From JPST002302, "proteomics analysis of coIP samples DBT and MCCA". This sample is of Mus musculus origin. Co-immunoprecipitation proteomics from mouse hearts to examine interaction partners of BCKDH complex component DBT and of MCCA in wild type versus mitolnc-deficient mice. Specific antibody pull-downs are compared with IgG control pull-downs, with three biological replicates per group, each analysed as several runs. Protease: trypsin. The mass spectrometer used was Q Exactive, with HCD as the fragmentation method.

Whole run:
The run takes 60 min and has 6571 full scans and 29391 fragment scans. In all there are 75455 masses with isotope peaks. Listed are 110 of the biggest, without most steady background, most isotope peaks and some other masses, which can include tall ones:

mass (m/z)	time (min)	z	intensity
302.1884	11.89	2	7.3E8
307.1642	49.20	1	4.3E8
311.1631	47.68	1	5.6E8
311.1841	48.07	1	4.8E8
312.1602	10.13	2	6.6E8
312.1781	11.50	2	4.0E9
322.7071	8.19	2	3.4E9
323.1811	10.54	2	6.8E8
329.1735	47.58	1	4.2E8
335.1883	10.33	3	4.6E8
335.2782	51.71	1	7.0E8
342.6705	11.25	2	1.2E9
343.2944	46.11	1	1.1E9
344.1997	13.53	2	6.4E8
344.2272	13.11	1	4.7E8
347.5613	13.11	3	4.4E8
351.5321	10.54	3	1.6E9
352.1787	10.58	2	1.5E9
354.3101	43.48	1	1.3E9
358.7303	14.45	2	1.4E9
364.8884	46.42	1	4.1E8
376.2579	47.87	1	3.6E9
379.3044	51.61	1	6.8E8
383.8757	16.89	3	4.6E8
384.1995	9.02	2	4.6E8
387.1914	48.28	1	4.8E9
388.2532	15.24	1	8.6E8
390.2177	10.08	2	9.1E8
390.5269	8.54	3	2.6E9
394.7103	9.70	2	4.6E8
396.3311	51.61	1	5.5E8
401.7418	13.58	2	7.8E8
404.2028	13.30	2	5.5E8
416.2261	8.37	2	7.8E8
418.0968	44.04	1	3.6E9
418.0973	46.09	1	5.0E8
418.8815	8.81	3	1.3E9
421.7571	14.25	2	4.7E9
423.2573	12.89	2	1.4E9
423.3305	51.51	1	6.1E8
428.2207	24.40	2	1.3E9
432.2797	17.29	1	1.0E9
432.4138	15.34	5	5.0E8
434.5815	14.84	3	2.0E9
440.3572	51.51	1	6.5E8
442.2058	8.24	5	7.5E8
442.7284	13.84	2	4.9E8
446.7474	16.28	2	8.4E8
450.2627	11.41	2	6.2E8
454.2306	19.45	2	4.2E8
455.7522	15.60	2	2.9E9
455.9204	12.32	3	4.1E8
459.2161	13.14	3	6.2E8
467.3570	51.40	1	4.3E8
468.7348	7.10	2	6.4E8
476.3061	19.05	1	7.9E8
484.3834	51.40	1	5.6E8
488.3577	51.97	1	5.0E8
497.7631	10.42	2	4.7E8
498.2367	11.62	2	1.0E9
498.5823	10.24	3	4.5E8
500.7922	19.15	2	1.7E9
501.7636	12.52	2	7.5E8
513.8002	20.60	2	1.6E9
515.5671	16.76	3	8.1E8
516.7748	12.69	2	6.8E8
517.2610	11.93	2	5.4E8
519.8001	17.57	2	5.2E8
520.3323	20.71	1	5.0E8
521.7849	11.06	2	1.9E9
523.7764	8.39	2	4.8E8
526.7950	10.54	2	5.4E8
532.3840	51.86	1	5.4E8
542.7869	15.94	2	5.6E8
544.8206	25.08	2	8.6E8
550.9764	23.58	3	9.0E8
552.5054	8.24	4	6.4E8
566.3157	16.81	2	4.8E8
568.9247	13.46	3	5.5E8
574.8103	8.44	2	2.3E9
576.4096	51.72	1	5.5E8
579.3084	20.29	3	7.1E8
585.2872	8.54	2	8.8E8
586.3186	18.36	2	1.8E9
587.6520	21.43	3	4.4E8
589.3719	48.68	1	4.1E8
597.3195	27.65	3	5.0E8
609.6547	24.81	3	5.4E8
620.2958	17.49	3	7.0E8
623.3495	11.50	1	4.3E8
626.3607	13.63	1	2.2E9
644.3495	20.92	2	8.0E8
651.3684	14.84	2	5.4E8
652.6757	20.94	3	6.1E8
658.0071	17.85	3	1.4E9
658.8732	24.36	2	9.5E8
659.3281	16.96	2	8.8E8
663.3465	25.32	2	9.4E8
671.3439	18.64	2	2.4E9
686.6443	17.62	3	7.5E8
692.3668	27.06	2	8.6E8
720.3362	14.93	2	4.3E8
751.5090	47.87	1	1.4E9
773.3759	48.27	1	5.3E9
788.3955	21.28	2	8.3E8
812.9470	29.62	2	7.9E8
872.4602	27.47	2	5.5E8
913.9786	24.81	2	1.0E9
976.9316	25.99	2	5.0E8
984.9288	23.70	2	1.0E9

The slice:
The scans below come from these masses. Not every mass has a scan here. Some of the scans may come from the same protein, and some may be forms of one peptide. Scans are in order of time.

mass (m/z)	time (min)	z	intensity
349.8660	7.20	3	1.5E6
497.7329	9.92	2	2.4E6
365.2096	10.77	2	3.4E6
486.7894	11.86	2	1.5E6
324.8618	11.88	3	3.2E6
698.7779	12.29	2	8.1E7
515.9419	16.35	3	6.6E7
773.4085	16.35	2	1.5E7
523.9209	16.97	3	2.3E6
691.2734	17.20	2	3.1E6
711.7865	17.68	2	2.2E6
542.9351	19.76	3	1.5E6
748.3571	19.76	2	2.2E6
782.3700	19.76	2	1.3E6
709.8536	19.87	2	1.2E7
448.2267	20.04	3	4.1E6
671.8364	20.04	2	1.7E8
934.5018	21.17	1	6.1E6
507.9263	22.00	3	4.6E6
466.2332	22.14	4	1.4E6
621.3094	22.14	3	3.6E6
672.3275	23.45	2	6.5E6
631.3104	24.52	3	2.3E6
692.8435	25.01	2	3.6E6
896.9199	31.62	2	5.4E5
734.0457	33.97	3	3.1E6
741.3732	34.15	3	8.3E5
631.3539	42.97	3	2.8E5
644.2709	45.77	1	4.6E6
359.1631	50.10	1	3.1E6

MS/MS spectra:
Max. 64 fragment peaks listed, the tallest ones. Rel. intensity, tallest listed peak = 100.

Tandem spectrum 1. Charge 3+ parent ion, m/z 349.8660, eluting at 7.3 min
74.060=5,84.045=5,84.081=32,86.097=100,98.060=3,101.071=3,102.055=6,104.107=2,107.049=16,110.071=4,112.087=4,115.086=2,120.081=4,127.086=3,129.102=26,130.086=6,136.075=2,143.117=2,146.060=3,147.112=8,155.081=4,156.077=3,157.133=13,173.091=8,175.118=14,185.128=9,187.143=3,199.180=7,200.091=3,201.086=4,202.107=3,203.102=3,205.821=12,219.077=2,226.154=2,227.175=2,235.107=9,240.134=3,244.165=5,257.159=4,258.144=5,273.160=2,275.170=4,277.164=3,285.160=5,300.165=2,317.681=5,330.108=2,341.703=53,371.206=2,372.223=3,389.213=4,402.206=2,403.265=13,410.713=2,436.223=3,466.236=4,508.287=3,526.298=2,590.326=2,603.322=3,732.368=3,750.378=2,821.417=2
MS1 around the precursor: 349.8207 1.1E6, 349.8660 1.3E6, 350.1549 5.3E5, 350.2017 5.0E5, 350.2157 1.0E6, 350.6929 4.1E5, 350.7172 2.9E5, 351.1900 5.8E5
Top candidate: ILAEW[+31.9898]KQK (75%)
Fragment assignments: {"immonium L/I": 86.097, "immonium K-NH3": 84.081, "y1-H2O": 129.102, "y3": 403.265, "y1": 147.112, "a2": 199.180, "y1-NH3": 130.086, "immonium E": 102.055, "immonium E-H2O": 84.045, "y2-NH3": 258.144, "y1²⁺": 74.060, "y2": 275.170, "y2-H2O": 257.159, "y4-H2O": 603.322, "immonium Q": 101.071, "y5-H2O": 732.368, "y5": 750.378, "y6-H2O²⁺": 402.206, "b2": 227.175, "y6": 821.417}

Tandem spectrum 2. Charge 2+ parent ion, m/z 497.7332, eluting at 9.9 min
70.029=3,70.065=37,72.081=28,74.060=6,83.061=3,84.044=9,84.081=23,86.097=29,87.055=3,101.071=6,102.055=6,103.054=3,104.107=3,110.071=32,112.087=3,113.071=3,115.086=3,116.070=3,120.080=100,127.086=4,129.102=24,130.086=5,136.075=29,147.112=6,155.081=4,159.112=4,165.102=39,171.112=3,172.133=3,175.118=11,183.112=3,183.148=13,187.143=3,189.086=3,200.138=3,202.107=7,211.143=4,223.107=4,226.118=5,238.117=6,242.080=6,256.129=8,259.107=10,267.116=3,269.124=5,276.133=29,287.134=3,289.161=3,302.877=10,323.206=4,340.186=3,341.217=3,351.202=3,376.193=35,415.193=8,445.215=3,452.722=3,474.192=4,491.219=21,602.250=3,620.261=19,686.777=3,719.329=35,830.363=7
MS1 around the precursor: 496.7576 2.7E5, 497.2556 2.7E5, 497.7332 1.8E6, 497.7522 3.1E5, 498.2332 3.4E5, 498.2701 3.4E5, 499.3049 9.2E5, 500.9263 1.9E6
Top candidate: FQVEN[+0.9840]SNR (99%)
Fragment assignments: {"immonium F": 120.080, "y6": 719.329, "y3": 376.193, "b2": 276.133, "immonium V": 72.081, "y4": 491.219, "y5": 620.261, "y1": 175.118, "b2-NH3": 259.107, "immonium E-H2O": 84.044, "y7-H2O²⁺": 415.193, "y7-NH3": 830.363, "immonium Q": 101.071, "immonium E": 102.055, "y4-NH3": 474.192, "immonium N": 87.055, "b5-NH3": 602.250, "immonium R-NH3": 112.087, "y2": 289.161}

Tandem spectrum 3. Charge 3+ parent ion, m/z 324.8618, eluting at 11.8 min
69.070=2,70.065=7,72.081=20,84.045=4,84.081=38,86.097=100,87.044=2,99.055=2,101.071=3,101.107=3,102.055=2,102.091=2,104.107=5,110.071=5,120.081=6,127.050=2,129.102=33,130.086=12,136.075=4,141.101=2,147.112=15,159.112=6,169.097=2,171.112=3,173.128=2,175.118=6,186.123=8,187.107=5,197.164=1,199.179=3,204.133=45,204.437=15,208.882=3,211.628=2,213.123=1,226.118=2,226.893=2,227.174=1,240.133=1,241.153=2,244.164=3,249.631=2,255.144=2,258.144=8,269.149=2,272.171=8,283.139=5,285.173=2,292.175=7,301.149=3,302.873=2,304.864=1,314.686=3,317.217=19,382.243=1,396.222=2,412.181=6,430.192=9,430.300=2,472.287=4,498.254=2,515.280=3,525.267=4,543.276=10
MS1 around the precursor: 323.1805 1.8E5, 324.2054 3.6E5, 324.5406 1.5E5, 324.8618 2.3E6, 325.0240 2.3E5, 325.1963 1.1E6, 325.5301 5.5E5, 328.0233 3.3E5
Top candidate: GDKELLIGK (90%)
Fragment assignments: {"immonium L/I": 86.097, "y2": 204.133, "immonium K-NH3": 84.081, "y1-H2O": 129.102, "y3": 317.217, "y1": 147.112, "y1-NH3": 130.086, "b5": 543.276, "b4": 430.192, "int KE": 258.144, "y2-H2O": 186.123, "y3²⁺": 159.112, "b4-H2O": 412.181, "y2-NH3": 187.107, "b3-H2O": 283.139, "b5-H2O": 525.267, "immonium E-H2O": 84.045, "b3": 301.149, "int LL-CO": 199.179, "a5": 515.280, "immonium K": 101.107, "int IG": 171.112, "y4": 430.300, "immonium E": 102.055, "int KE-H2O": 240.133, "int LL": 227.174}

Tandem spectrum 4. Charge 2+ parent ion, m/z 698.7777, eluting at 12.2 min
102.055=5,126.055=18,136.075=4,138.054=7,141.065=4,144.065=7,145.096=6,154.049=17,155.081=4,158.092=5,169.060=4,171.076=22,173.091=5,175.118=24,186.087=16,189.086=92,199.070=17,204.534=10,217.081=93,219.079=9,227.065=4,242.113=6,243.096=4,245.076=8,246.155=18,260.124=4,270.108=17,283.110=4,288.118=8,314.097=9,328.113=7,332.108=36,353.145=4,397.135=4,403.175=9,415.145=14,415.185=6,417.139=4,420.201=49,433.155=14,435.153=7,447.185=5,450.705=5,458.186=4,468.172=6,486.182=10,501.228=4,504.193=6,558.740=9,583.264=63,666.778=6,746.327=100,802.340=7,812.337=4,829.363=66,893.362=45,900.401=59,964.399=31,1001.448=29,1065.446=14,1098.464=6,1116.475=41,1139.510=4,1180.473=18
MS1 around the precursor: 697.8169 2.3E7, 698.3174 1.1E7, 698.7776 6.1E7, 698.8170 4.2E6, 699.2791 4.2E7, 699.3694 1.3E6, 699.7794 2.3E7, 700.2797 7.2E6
Top candidate: SEDTAM[+15.9949]YFC[+57.0215]TR (99%)
Fragment assignments: {"y5": 746.327, "b2": 217.081, "a2": 189.086, "y6-CH4SO": 829.363, "y4": 583.264, "y7-CH4SO": 900.401, "y6": 893.362, "y9-CH4SO": 1116.475, "b3": 332.108, "y7": 964.399, "y8-CH4SO": 1001.448, "y1": 175.118, "y9": 1180.473, "b2-H2O": 199.070, "int DTA-H2O": 270.108, "b4-H2O": 415.145, "y8": 1065.446, "b4": 433.155, "b5-H2O": 486.182, "b3-H2O": 314.097, "int AM[+15.9949]": 219.079, "int DTA": 288.118, "int ED": 245.076, "int DTAM[+15.9949]": 435.153, "precursor-CH4SO²⁺": 666.778, "b5": 504.193, "y6-CH4SO²⁺": 415.185, "int TA-CO": 145.096, "y6²⁺": 447.185, "int TA": 173.091, "y1-NH3": 158.092, "immonium E": 102.055, "int ED-H2O": 227.065, "immonium Y": 136.075, "int TA-H2O": 155.081}

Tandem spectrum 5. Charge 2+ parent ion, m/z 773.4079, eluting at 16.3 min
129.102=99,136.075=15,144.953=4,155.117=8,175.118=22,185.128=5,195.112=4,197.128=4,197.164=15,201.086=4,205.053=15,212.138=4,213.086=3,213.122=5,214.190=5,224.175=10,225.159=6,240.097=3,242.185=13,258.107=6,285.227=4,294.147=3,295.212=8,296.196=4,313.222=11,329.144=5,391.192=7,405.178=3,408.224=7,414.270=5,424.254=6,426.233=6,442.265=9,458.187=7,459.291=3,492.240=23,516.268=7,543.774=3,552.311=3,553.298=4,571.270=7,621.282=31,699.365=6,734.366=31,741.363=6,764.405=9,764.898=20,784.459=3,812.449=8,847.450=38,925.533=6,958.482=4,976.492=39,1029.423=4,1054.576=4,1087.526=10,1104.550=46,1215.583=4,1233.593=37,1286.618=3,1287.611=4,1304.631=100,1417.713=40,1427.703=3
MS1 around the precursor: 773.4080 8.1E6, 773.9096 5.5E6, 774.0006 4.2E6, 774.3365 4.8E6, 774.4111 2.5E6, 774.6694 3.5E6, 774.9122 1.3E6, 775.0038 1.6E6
Top candidate: KLAEQELIETSER (99%)
Fragment assignments: {"y11": 1304.631, "y9": 1104.550, "y12": 1417.713, "y8": 976.492, "y7": 847.450, "y10": 1233.593, "y5": 621.282, "y6": 734.366, "y4": 492.240, "y1": 175.118, "precursor-NH3²⁺": 764.898, "b2": 242.185, "b3": 313.222, "b2-H2O": 224.175, "y9-NH3": 1087.526, "precursor-H2O²⁺": 764.405, "b4": 442.265, "b7": 812.449, "b3-H2O": 295.212, "y3": 391.192, "int AEQE": 458.187, "int EQ": 258.107, "b4-H2O": 424.254, "b6": 699.365, "b8": 925.533, "b2-NH3": 225.159, "a2": 214.190, "int AEQ": 329.144, "a4": 414.270, "int LA": 185.128, "y10-H2O": 1215.583, "int AE": 201.086, "b3-NH3": 296.196, "b9": 1054.576, "y8-H2O": 958.482, "a3": 285.227, "b5-NH3": 553.298, "y11-NH3": 1287.611, "int EQ-H2O": 240.097, "b5-H2O": 552.311, "y11-H2O": 1286.618, "a7": 784.459, "y9-H2O²⁺": 543.774}

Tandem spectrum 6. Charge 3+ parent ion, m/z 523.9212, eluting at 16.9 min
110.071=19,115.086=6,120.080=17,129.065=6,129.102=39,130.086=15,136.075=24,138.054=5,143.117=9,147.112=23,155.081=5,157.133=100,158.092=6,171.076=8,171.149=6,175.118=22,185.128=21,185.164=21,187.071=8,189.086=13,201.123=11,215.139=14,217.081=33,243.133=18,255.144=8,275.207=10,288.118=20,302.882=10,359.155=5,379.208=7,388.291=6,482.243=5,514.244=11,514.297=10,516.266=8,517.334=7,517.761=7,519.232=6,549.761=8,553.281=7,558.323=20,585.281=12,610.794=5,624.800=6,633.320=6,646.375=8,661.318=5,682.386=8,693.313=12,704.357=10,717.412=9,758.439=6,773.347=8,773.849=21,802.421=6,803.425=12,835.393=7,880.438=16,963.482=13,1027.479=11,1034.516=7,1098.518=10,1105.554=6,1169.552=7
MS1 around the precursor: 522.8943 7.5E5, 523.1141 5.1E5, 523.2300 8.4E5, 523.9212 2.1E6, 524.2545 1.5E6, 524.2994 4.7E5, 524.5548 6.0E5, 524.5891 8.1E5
Top candidate: AITDAAM[+15.9949]M[+31.9898]AEELKK (90%)
Fragment assignments: {"a2": 157.133, "y1-H2O": 129.102, "y1": 147.112, "b2": 185.128, "int TDA": 288.118, "y7": 880.438, "y1-NH3": 130.086, "y8-CH4SO": 963.482, "y10²⁺": 585.281, "y12²⁺": 693.313, "y8": 1027.479, "y8²⁺": 514.244, "y9": 1098.518, "y2": 275.207, "y6": 717.412, "y9²⁺": 549.761, "y5": 646.375, "y9-CH4SO²⁺": 517.761, "y4": 517.334, "y10-CH4SO²⁺": 553.281, "y9-CH4SO": 1034.516, "y10": 1169.552, "y3": 388.291, "y10-CH4SO": 1105.554, "int TDAA": 359.155, "y12-CH4SO²⁺": 661.318, "y8-CH4SO²⁺": 482.243}

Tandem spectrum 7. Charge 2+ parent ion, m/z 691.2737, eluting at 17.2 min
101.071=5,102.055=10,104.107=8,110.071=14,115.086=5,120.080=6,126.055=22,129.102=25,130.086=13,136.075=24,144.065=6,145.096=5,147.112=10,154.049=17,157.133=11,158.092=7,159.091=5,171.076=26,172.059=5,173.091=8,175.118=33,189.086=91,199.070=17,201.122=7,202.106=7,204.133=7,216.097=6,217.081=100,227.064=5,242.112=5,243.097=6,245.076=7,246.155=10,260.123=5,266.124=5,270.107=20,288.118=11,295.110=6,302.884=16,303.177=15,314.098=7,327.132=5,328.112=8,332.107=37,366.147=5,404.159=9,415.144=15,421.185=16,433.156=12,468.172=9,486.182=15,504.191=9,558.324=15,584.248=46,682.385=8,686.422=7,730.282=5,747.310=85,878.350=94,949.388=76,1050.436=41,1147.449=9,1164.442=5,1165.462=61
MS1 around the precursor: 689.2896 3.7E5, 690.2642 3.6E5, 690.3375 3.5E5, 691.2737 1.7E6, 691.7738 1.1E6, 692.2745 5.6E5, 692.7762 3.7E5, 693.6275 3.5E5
Top candidate: none found

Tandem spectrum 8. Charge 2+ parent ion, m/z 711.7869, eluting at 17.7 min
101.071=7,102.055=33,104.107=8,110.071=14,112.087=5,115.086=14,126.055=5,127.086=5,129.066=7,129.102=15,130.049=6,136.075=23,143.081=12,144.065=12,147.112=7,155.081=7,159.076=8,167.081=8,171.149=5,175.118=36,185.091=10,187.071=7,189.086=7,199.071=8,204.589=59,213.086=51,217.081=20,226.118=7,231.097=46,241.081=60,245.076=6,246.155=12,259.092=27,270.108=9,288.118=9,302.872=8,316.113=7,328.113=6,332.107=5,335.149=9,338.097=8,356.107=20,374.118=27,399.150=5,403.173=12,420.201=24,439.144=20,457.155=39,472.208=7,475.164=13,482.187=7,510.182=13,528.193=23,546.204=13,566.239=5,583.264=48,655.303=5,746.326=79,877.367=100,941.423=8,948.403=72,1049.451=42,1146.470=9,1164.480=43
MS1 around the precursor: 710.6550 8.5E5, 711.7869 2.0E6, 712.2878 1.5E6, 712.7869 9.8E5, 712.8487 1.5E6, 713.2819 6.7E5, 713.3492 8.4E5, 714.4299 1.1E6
Relative to scan 4, this peptide measures about 26.02 Da heavier. Recurring here: scan 4's y1, y4 and y5.
Top candidate: [+42.0106]-SEDTAMYFC[+57.0215]TR (90%)
Fragment assignments: {"y6": 877.367, "y5": 746.326, "y7": 948.403, "b2-H2O": 241.081, "y4": 583.264, "a2": 231.097, "y9": 1164.480, "y8": 1049.451, "b4-H2O": 457.155, "y1": 175.118, "a1": 102.055, "b2": 259.092, "b3": 374.118, "immonium Y": 136.075, "b5-H2O": 528.193, "int DT": 217.081, "b3-H2O": 356.107, "b4": 475.164, "b5": 546.204, "int DTA-H2O": 270.108, "int DTA": 288.118, "y9-H2O": 1146.470, "int DT-H2O": 199.071, "int DT-CO": 189.086, "int ED": 245.076, "b1": 130.049, "immonium R-NH3": 112.087, "y4-NH3": 566.239}

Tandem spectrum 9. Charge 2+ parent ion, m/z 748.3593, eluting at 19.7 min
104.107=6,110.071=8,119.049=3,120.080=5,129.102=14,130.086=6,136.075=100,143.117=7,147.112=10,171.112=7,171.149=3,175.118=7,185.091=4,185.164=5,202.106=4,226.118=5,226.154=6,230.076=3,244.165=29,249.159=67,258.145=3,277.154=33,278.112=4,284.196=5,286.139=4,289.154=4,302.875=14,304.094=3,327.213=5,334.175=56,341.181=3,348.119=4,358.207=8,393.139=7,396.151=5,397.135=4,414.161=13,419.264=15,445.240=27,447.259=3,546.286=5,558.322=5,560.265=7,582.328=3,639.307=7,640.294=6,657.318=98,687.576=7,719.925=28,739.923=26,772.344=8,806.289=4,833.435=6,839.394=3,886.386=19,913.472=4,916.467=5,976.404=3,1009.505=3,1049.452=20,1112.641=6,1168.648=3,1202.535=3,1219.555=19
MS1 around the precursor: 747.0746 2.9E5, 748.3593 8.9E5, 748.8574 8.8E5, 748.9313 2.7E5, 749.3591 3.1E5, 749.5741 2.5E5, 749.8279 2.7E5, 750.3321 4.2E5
Top candidate: YLGLYNDPN[+0.9840]SNPK (99%)
Fragment assignments: {"immonium Y": 136.075, "y6": 657.318, "a2": 249.159, "b3": 334.175, "b2": 277.154, "y2": 244.165, "y4": 445.240, "y9": 1049.452, "y8": 886.386, "y11": 1219.555, "a4": 419.264, "y1-H2O": 129.102, "int PN[+0.9840]SN": 414.161, "y1": 147.112, "y7": 772.344, "y3": 358.207, "y6-H2O": 639.307, "int LG-CO": 143.117, "y5": 560.265, "int YND": 393.139, "int LG": 171.112, "y1-NH3": 130.086, "y2-H2O": 226.154, "y6-NH3": 640.294, "int LGL": 284.196, "int YN": 278.112, "b7": 839.394, "y11-NH3": 1202.535, "y3-NH3": 341.181, "b4": 447.259, "int ND": 230.076}

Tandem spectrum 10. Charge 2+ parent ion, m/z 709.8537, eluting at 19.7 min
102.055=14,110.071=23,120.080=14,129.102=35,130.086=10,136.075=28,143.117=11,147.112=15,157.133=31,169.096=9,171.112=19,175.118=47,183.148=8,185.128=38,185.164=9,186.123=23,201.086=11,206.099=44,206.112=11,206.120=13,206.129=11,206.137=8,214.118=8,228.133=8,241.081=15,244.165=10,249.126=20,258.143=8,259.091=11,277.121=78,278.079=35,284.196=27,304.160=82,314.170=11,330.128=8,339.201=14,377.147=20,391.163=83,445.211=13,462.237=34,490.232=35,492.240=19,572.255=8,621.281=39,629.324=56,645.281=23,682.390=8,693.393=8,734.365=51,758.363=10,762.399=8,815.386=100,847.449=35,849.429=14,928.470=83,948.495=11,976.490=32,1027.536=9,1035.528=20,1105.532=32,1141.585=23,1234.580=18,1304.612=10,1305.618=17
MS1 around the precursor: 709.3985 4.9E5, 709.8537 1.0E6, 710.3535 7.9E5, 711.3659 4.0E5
Compared with scan 5, this peptide measures about 127.11 Da lighter. Recurring here: scan 5's y1, y4, y5, y6, y7 and y8. Moved by the same mass: that scan's b6 to 572.255 (b5 here).
Top candidate: LAEQ[+0.9840]ELIETSER (99%)
Fragment assignments: {"y2": 304.160, "y6": 734.365, "y1": 175.118, "y5": 621.281, "b2": 185.128, "y7": 847.449, "y9": 1105.532, "y8": 976.490, "a2": 157.133, "y4": 492.240, "y10": 1234.580, "y11": 1305.618, "immonium E": 102.055, "b3": 314.170, "b5": 572.255, "int AEQ[+0.9840]": 330.128}

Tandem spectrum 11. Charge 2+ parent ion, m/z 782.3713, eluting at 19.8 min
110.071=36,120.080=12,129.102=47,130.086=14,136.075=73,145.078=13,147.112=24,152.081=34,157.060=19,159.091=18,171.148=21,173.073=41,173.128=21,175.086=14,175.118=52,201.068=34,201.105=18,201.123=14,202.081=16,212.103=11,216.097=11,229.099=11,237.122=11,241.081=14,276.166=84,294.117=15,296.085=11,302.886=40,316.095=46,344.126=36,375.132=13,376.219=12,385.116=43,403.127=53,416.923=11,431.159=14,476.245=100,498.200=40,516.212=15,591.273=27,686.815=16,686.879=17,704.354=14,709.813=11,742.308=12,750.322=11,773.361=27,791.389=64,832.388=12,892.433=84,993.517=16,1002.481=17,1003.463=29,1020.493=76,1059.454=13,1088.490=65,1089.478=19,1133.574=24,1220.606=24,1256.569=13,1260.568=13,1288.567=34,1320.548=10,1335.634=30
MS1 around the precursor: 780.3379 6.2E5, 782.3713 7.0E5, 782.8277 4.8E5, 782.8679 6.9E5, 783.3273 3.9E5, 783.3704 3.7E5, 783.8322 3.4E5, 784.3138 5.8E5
Top candidate: M[+15.9949]VD[-18.0106]SLQTSLDAETR (25%)
Fragment assignments: {"y4": 476.245, "y2": 276.166, "y8": 892.433, "y9": 1020.493, "b10": 1088.490, "y7": 791.389, "y1": 175.118, "b3": 344.126, "b12": 1288.567, "y9-NH3": 1003.463, "y5": 591.273, "y11": 1220.606, "y10": 1133.574, "int SL-CO": 173.128, "y9-H2O": 1002.481, "int SL": 201.123, "y6": 704.354, "b4": 431.159, "a12": 1260.568, "b2-H2O": 229.099}

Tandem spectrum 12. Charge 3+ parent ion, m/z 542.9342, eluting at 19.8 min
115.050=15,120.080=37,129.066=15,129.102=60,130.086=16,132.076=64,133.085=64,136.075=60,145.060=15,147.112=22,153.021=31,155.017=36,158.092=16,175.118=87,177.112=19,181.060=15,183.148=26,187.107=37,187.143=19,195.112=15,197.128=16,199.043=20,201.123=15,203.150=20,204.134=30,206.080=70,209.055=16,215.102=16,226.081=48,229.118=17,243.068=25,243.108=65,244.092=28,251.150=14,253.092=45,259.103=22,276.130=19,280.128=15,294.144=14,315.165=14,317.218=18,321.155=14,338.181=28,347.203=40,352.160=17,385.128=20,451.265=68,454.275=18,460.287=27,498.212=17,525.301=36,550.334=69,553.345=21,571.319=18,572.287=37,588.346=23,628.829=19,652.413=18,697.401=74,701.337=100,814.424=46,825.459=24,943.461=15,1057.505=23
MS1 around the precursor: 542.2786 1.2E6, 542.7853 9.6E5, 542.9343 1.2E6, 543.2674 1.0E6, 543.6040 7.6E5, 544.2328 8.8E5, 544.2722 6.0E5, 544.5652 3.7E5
Top candidate: NQIDVNEISC[+57.0215]HLGK (99%)
Fragment assignments: {"y6": 701.337, "b2": 243.108, "y1-H2O": 129.102, "b2-NH3": 226.081, "y7": 814.424, "y2-NH3": 187.107, "y2": 204.134, "b3-H2O": 338.181, "y9": 1057.505, "y1": 147.112, "int SC[+57.0215]H": 385.128, "y3": 317.218, "y4": 454.275, "int ISC[+57.0215]H": 498.212, "y1-NH3": 130.086, "y8": 943.461}

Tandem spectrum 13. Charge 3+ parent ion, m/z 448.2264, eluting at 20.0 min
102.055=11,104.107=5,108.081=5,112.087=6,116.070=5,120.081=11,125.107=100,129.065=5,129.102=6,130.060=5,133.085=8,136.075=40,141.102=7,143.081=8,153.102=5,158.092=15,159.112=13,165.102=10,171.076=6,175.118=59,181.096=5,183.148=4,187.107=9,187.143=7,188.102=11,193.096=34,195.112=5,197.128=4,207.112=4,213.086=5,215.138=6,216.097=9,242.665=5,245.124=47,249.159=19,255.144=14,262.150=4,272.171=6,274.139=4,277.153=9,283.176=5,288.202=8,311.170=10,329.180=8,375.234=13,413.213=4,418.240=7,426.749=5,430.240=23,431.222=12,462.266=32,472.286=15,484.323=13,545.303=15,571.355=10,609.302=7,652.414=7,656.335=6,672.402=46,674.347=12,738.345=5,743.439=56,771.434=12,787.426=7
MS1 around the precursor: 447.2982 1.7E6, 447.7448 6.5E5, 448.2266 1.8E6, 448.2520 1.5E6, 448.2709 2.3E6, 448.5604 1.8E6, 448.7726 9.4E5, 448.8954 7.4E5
Top candidate: NTLYLEM[+15.9949]SSLR (99%)
Fragment assignments: {"y1": 175.118, "immonium Y": 136.075, "y4": 462.266, "y5-CH4SO": 545.303, "y1-NH3": 158.092, "y3": 375.234, "y6-CH4SO": 674.347, "immonium E": 102.055, "a2": 188.102, "b3-H2O": 311.170, "b2": 216.097, "y2": 288.202, "b3": 329.180, "y7-CH4SO": 787.426, "y5": 609.302, "immonium R-NH3": 112.087, "y6": 738.345}

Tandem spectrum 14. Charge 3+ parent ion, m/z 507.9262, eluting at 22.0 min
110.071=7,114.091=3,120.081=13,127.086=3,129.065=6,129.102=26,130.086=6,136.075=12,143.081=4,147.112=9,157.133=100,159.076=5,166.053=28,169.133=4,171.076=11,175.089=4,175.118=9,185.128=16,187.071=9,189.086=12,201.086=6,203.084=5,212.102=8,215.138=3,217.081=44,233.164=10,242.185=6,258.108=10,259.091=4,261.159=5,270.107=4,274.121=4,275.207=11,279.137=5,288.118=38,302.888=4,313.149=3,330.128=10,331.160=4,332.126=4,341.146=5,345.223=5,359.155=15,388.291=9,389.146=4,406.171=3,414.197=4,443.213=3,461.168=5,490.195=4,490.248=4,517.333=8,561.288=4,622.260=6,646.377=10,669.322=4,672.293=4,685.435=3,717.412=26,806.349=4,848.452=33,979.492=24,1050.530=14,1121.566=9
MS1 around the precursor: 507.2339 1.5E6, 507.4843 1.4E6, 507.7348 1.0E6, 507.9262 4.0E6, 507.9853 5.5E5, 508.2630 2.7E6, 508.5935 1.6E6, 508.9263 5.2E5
Relative to scan 6, this peptide measures about 47.99 Da lighter. Recurring here: scan 6's b2, y1, y2, y3, y4, y5 and y6. Moved by the same mass, divided by the ion's charge: that scan's y8 to 979.492, y8²⁺ to 490.248, y9 to 1050.530, y10 to 1121.566, y10²⁺ to 561.288.
Top candidate: AITDAAMMAEELKK (99%)
Fragment assignments: {"a2": 157.133, "int TD": 217.081, "int TDA": 288.118, "y7": 848.452, "y1-H2O": 129.102, "y6": 717.412, "y8": 979.492, "b2": 185.128, "int TDAA": 359.155, "y9": 1050.530, "int TD-CO": 189.086, "y2": 275.207, "y5": 646.377, "int DAA": 258.108, "int AEE": 330.128, "y10": 1121.566, "y3": 388.291, "y1": 147.112, "int DA": 187.071, "y4": 517.333, "y1-NH3": 130.086, "int AE": 201.086, "int LK": 242.185, "int AM": 203.084, "int MAEE": 461.168, "int DA-CO": 159.076, "int AM-CO": 175.089, "y12²⁺": 669.322, "int AAM": 274.121, "y10²⁺": 561.288, "int TDA-H2O": 270.107, "int MAE": 332.126, "y8²⁺": 490.248, "int EE": 259.091, "int DAAM": 389.146, "int AA": 143.081, "int IT": 215.138, "int AEEL": 443.213}

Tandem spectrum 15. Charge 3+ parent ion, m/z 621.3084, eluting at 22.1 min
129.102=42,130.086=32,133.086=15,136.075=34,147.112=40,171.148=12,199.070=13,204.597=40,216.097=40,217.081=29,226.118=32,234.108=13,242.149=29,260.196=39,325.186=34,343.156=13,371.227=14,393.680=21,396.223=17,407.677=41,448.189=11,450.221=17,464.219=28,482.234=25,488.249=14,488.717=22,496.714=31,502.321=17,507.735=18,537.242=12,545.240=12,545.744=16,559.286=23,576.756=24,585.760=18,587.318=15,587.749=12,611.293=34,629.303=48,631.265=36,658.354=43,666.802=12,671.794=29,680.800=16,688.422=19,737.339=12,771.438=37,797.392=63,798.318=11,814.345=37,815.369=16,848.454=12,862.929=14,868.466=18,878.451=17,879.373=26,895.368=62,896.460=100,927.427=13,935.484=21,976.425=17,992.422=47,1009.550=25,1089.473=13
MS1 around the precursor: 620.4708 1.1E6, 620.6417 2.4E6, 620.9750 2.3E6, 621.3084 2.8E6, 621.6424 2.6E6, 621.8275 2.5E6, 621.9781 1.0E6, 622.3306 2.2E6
Top candidate: HFRDEELSC[+57.0215]SVLELK (99%)
Fragment assignments: {"y1-H2O": 129.102, "b6²⁺": 407.677, "y1": 147.112, "y2": 260.196, "b6": 814.345, "b10²⁺": 631.265, "y1-NH3": 130.086, "b11-H2O²⁺": 671.794, "b7²⁺": 464.219, "y8": 935.484, "y6": 688.422, "b8²⁺": 507.735, "y4": 502.321, "b11²⁺": 680.800, "y14²⁺": 862.929, "y3-H2O": 371.227, "b5²⁺": 343.156, "b7": 927.427, "b9²⁺": 587.749, "y7": 848.454, "b12²⁺": 737.339}

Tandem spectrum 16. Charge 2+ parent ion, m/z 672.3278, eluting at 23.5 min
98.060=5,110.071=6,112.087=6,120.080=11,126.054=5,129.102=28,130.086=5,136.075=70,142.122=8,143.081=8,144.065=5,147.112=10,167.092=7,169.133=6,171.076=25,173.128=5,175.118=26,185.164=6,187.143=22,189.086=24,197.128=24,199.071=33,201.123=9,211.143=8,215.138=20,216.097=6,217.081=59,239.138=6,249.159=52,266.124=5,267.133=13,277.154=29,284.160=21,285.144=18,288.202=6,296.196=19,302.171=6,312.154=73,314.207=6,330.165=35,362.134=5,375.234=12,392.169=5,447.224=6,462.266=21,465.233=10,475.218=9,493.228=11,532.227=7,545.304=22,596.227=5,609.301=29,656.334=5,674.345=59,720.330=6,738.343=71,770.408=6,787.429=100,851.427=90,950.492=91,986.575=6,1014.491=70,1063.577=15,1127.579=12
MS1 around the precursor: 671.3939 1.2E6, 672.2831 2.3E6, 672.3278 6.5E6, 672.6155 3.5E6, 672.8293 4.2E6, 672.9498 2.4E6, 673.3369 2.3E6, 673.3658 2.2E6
Compared with scan 13, this peptide measures about 0.98 Da heavier. Recurring here: scan 13's y1, y2, y3, y4, y5 and y6. Moved by the same mass: that scan's b2 to 217.081, b3 to 330.165.
Top candidate: N[+0.9840]TLYLEM[+15.9949]SSLR (98%)
Fragment assignments: {"y7-CH4SO": 787.429, "y8-CH4SO": 950.492, "y7": 851.427, "b3-H2O": 312.154, "y6": 738.343, "y8": 1014.491, "immonium Y": 136.075, "b2": 217.081, "y6-CH4SO": 674.345, "int LY-CO": 249.159, "b3": 330.165, "b2-H2O": 199.071, "int LY": 277.154, "y5": 609.301, "y1": 175.118, "a2": 189.086, "int TL-H2O": 197.128, "y5-CH4SO": 545.304, "int TL-CO": 187.143, "y4": 462.266, "int TL": 215.138, "y9-CH4SO": 1063.577, "y9": 1127.579, "y3": 375.234, "b4": 493.228, "a4": 465.233, "int SL": 201.123, "b4-H2O": 475.218, "y6-H2O": 720.330, "y2": 288.202, "immonium R-NH3": 112.087, "a3": 302.171, "int SL-CO": 173.128}

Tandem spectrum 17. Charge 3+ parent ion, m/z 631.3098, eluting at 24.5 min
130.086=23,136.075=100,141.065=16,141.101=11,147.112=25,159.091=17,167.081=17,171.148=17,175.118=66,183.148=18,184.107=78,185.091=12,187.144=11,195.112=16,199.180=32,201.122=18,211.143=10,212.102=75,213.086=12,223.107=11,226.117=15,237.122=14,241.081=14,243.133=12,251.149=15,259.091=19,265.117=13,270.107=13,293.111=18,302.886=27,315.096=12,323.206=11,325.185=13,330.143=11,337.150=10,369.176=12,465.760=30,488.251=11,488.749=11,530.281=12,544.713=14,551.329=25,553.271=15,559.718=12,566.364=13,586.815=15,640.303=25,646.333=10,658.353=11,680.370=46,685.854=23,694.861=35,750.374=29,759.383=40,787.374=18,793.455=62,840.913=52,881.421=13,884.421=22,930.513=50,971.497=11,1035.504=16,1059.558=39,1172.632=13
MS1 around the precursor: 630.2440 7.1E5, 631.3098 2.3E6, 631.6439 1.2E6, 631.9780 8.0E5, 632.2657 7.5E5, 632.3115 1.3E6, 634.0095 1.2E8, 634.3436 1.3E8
Top candidate: [+26.0157]-NAYEESLEHLETFKR (85%)
Fragment assignments: {"immonium Y": 136.075, "a2": 184.107, "b2": 212.102, "y1": 175.118, "y6": 793.455, "y13²⁺": 840.913, "y7": 930.513, "y5": 680.370, "y12²⁺": 759.383, "y8": 1059.558, "y11²⁺": 694.861, "y7²⁺": 465.760, "y12-H2O²⁺": 750.374, "y4": 551.329, "y11-H2O²⁺": 685.854, "int EE": 259.091, "int SL": 201.122, "int YE": 293.111, "b1": 141.065, "int HL": 251.149, "int EE-H2O": 241.081, "int YE-CO": 265.117, "y9": 1172.632, "y8²⁺": 530.281, "int LE": 243.133}

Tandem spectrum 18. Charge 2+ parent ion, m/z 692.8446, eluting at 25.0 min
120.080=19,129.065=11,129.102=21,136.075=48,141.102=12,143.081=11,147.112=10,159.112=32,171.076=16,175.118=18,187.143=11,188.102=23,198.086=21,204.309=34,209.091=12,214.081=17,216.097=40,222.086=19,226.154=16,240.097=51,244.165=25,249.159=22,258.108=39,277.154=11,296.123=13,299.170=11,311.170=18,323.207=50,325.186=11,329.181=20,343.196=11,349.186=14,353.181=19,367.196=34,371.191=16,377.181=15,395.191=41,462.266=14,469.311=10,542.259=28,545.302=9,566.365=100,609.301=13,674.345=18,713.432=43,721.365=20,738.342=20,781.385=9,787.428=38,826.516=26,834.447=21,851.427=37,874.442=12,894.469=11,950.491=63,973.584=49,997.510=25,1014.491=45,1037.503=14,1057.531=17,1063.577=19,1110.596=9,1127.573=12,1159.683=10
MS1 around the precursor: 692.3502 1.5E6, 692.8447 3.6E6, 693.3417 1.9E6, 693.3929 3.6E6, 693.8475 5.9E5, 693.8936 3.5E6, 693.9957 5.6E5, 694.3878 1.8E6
Compared with scan 13, this peptide measures about 42.02 Da heavier. Recurring here: that scan's y1, y4, y5 and y6. Shifted by that mass: that scan's b2 to 258.108, b3 to 371.191.
Top candidate: [+42.0106]-NTLYLEM[+15.9949]SSLR (80%)
Fragment assignments: {"y8-CH4SO": 950.491, "b2-H2O": 240.097, "immonium Y": 136.075, "y8": 1014.491, "b2": 258.108, "y7-CH4SO": 787.428, "y7": 851.427, "y6": 738.342, "y9-CH4SO": 1063.577, "b3-H2O": 353.181, "y1": 175.118, "y6-CH4SO": 674.345, "b3": 371.191, "y4": 462.266, "y5": 609.301, "y9": 1127.573, "a1": 129.065, "a3": 343.196, "y5-CH4SO": 545.302}

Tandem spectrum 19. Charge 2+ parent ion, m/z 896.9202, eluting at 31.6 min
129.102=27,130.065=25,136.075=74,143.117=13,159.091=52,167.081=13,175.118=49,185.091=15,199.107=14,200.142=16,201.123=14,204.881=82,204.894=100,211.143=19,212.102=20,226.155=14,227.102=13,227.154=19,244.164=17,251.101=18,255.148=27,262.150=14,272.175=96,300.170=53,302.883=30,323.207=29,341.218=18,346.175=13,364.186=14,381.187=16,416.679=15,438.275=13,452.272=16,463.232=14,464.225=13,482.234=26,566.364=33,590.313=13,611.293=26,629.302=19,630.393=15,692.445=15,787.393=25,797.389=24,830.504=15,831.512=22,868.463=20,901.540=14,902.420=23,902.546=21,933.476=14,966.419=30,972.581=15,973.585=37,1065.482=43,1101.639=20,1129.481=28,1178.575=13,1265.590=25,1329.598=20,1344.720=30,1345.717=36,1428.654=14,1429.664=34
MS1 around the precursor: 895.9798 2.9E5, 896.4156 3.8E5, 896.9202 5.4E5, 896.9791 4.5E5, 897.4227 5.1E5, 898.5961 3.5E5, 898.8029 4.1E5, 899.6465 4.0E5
Top candidate: WLYSLYDAETLM[+15.9949]DR as its M+1 isotope (40%)
Fragment assignments: {"a2": 272.175, "immonium Y": 136.075, "b2": 300.170, "immonium W": 159.091, "y1": 175.118, "y9-CH4SO": 1065.482, "y12-CH4SO+i": 1429.664, "y8": 966.419, "y9": 1129.481, "y11-CH4SO": 1265.590, "y7-CH4SO": 787.393, "y8-CH4SO": 902.420, "y11": 1329.598, "int LYS": 364.186, "y12-CH4SO": 1428.654, "b3": 463.232, "int LYS-H2O": 346.175}

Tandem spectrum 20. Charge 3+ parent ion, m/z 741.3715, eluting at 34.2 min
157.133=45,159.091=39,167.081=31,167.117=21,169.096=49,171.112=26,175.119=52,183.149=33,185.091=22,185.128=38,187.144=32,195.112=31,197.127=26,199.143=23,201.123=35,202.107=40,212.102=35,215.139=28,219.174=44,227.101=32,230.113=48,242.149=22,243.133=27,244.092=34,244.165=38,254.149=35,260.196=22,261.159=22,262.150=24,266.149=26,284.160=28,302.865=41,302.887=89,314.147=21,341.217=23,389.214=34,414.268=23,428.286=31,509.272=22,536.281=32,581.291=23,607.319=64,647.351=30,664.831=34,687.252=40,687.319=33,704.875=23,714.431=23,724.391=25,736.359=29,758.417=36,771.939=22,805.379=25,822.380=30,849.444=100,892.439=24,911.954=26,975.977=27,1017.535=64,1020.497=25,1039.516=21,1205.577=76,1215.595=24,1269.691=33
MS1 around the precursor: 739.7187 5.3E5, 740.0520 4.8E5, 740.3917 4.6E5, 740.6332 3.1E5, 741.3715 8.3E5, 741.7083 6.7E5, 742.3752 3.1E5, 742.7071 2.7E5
Top candidate: GTLEDQIIQANPALEAFGNAK with a sodium ion in place of a proton (+21.982 Da) (unlocalised) (40%)
Fragment assignments: {"y8": 849.444, "b11": 1205.577, "y6": 607.319, "y10": 1017.535, "a3": 244.165, "b3-H2O": 254.149, "y2-NH3": 201.123, "y4": 389.214, "y5": 536.281, "y4²⁺": 195.112, "y7": 736.359, "y18²⁺": 975.977, "b9": 1020.497, "b8": 892.439, "y10²⁺": 509.272, "int QAN": 314.147}

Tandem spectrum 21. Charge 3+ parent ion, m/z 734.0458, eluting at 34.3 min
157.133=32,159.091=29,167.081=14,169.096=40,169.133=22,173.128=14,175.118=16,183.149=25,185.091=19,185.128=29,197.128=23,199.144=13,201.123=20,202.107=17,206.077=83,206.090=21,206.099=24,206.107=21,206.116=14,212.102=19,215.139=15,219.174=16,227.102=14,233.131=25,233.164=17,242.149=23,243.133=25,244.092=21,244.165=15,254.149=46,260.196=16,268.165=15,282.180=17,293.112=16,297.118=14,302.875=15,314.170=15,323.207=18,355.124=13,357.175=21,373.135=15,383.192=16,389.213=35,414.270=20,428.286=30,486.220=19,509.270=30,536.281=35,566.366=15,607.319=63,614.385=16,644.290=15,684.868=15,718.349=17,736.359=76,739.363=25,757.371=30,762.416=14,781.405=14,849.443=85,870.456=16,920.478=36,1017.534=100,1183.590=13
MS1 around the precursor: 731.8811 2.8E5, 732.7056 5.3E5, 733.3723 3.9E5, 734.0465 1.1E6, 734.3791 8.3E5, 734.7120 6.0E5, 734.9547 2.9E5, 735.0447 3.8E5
Top candidate: GTLEDQIIQANPALEAFGNAK (99%)
Fragment assignments: {"y10": 1017.534, "y8": 849.443, "y7": 736.359, "y6": 607.319, "b3-H2O": 254.149, "int PA": 169.096, "y9": 920.478, "y5": 536.281, "y4": 389.213, "int AL-CO": 157.133, "y10²⁺": 509.270, "b7": 757.371, "int AL": 185.128, "b7-H2O": 739.363, "int LE": 243.133, "int QI": 242.149, "int TL-H2O": 197.128, "int DQI": 357.175, "int DQ": 244.092, "y2-NH3": 201.123, "int LEDQ": 486.220, "int NP": 212.102, "int PAL": 282.180, "y7-H2O": 718.349, "b4-H2O": 383.192, "b8": 870.456, "int TL": 215.139, "int ALE": 314.170, "a3": 244.165, "b6": 644.290, "int EDQ": 373.135, "int EDQ-H2O": 355.124, "b11": 1183.590}

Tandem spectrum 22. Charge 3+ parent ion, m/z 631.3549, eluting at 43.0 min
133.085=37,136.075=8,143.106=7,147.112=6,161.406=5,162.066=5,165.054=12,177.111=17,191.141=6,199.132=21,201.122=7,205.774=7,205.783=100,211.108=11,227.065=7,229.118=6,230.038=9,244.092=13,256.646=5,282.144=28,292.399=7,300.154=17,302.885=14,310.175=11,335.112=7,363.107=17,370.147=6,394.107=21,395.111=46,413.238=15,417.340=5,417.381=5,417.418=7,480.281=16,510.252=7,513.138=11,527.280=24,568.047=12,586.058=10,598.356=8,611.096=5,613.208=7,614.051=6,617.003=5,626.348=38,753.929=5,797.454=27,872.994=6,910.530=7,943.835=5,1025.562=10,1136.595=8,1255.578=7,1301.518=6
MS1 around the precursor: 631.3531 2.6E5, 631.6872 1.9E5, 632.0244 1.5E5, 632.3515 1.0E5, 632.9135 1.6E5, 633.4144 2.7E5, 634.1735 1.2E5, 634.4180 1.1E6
Top candidate: [+42.0106]-VSALNVLQDLGLFGLYK (90%)
Fragment assignments: {"b6": 626.348, "b3-H2O": 282.144, "y7": 797.454, "b5": 527.280, "b3": 300.154, "y4": 480.281, "b4": 413.238, "b2-H2O": 211.108, "y2": 310.175, "y9": 1025.562, "y10-NH3": 1136.595, "immonium Y": 136.075, "a6": 598.356, "a2": 201.122, "b5-NH3": 510.252, "y8": 910.530, "y1": 147.112, "b2": 229.118}

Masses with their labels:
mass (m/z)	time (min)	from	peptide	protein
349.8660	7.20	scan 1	ILAEW[+31.9898]KQK (uncertain)	Myh6 (or a close relative), if the peptide is right
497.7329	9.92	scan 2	FQVEN[+0.9840]SNR	A2M of Bos taurus, a contaminant
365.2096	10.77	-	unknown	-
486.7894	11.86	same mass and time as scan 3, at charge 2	GDKELLIGK	-
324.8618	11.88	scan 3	GDKELLIGK	-
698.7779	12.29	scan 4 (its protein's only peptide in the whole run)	SEDTAM[+15.9949]YFC[+57.0215]TR	IgH (rests on one peptide)
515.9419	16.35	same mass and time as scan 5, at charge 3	KLAEQELIETSER	Myh6 (or a close relative)
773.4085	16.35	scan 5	KLAEQELIETSER	Myh6 (or a close relative)
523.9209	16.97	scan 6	AITDAAM[+15.9949]M[+31.9898]AEELKK	Myh6 (or a close relative)
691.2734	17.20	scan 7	unknown	-
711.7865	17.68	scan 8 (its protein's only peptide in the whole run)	[+42.0106]-SEDTAMYFC[+57.0215]TR	IgH (rests on one peptide)
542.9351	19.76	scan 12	NQIDVNEISC[+57.0215]HLGK	Adck1
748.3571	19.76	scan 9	YLGLYNDPN[+0.9840]SNPK	Slc25a12
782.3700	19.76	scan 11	M[+15.9949]VD[-18.0106]SLQTSLDAETR (only a guess)	Myh6 (or a close relative), if the peptide is right
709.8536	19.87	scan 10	LAEQ[+0.9840]ELIETSER	Myh6 (or a close relative)
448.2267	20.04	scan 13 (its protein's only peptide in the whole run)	NTLYLEM[+15.9949]SSLR	IgA heavy chain variable region (K7TDT7) (rests on one peptide)
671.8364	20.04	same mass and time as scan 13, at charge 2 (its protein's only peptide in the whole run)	NTLYLEM[+15.9949]SSLR	IgA heavy chain variable region (K7TDT7) (rests on one peptide)
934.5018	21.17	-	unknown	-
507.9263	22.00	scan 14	AITDAAMMAEELKK	Myh6 (or a close relative)
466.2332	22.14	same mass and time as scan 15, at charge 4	HFRDEELSC[+57.0215]SVLELK	Serpina3k (or a close relative)
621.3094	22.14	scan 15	HFRDEELSC[+57.0215]SVLELK	Serpina3k (or a close relative)
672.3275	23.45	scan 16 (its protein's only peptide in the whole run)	N[+0.9840]TLYLEM[+15.9949]SSLR	IgA heavy chain variable region (K7TDT7) (rests on one peptide)
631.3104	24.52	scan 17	[+26.0157]-NAYEESLEHLETFKR	Myh6 (or a close relative)
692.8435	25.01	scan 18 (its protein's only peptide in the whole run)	[+42.0106]-NTLYLEM[+15.9949]SSLR (uncertain)	IgA heavy chain variable region (K7TDT7), if the peptide is right (rests on one peptide)
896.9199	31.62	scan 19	WLYSLYDAETLM[+15.9949]DR as its M+1 isotope (only a guess)	Crbn, if the peptide is right
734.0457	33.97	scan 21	GTLEDQIIQANPALEAFGNAK	Myh6 (or a close relative)
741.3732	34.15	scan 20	GTLEDQIIQANPALEAFGNAK with a sodium ion in place of a proton (+21.982 Da); the site is not settled (only a guess)	Myh6 (or a close relative), if the peptide is right
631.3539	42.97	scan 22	[+42.0106]-VSALNVLQDLGLFGLYK	Slc25a12
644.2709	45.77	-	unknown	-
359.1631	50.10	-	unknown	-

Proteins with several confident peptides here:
- Scans 5, 6, 10, 14, 17 and 21: 5 peptides of Myosin-6 (Myh6, Q02566). These scans cover residues 215-235, 1488-1502, 1702-1714 and 1760-1773 of its 1938 residues. Each could also come from a close relative. Scans 1, 11 and 20 may belong here too.
- Scans 9 and 22: 2 peptides of Electrogenic aspartate/glutamate antiporter SLC25A12, mitochondrial (Slc25a12, Q8BH59). These scans cover residues 43-55 and 466-482 of its 677 residues.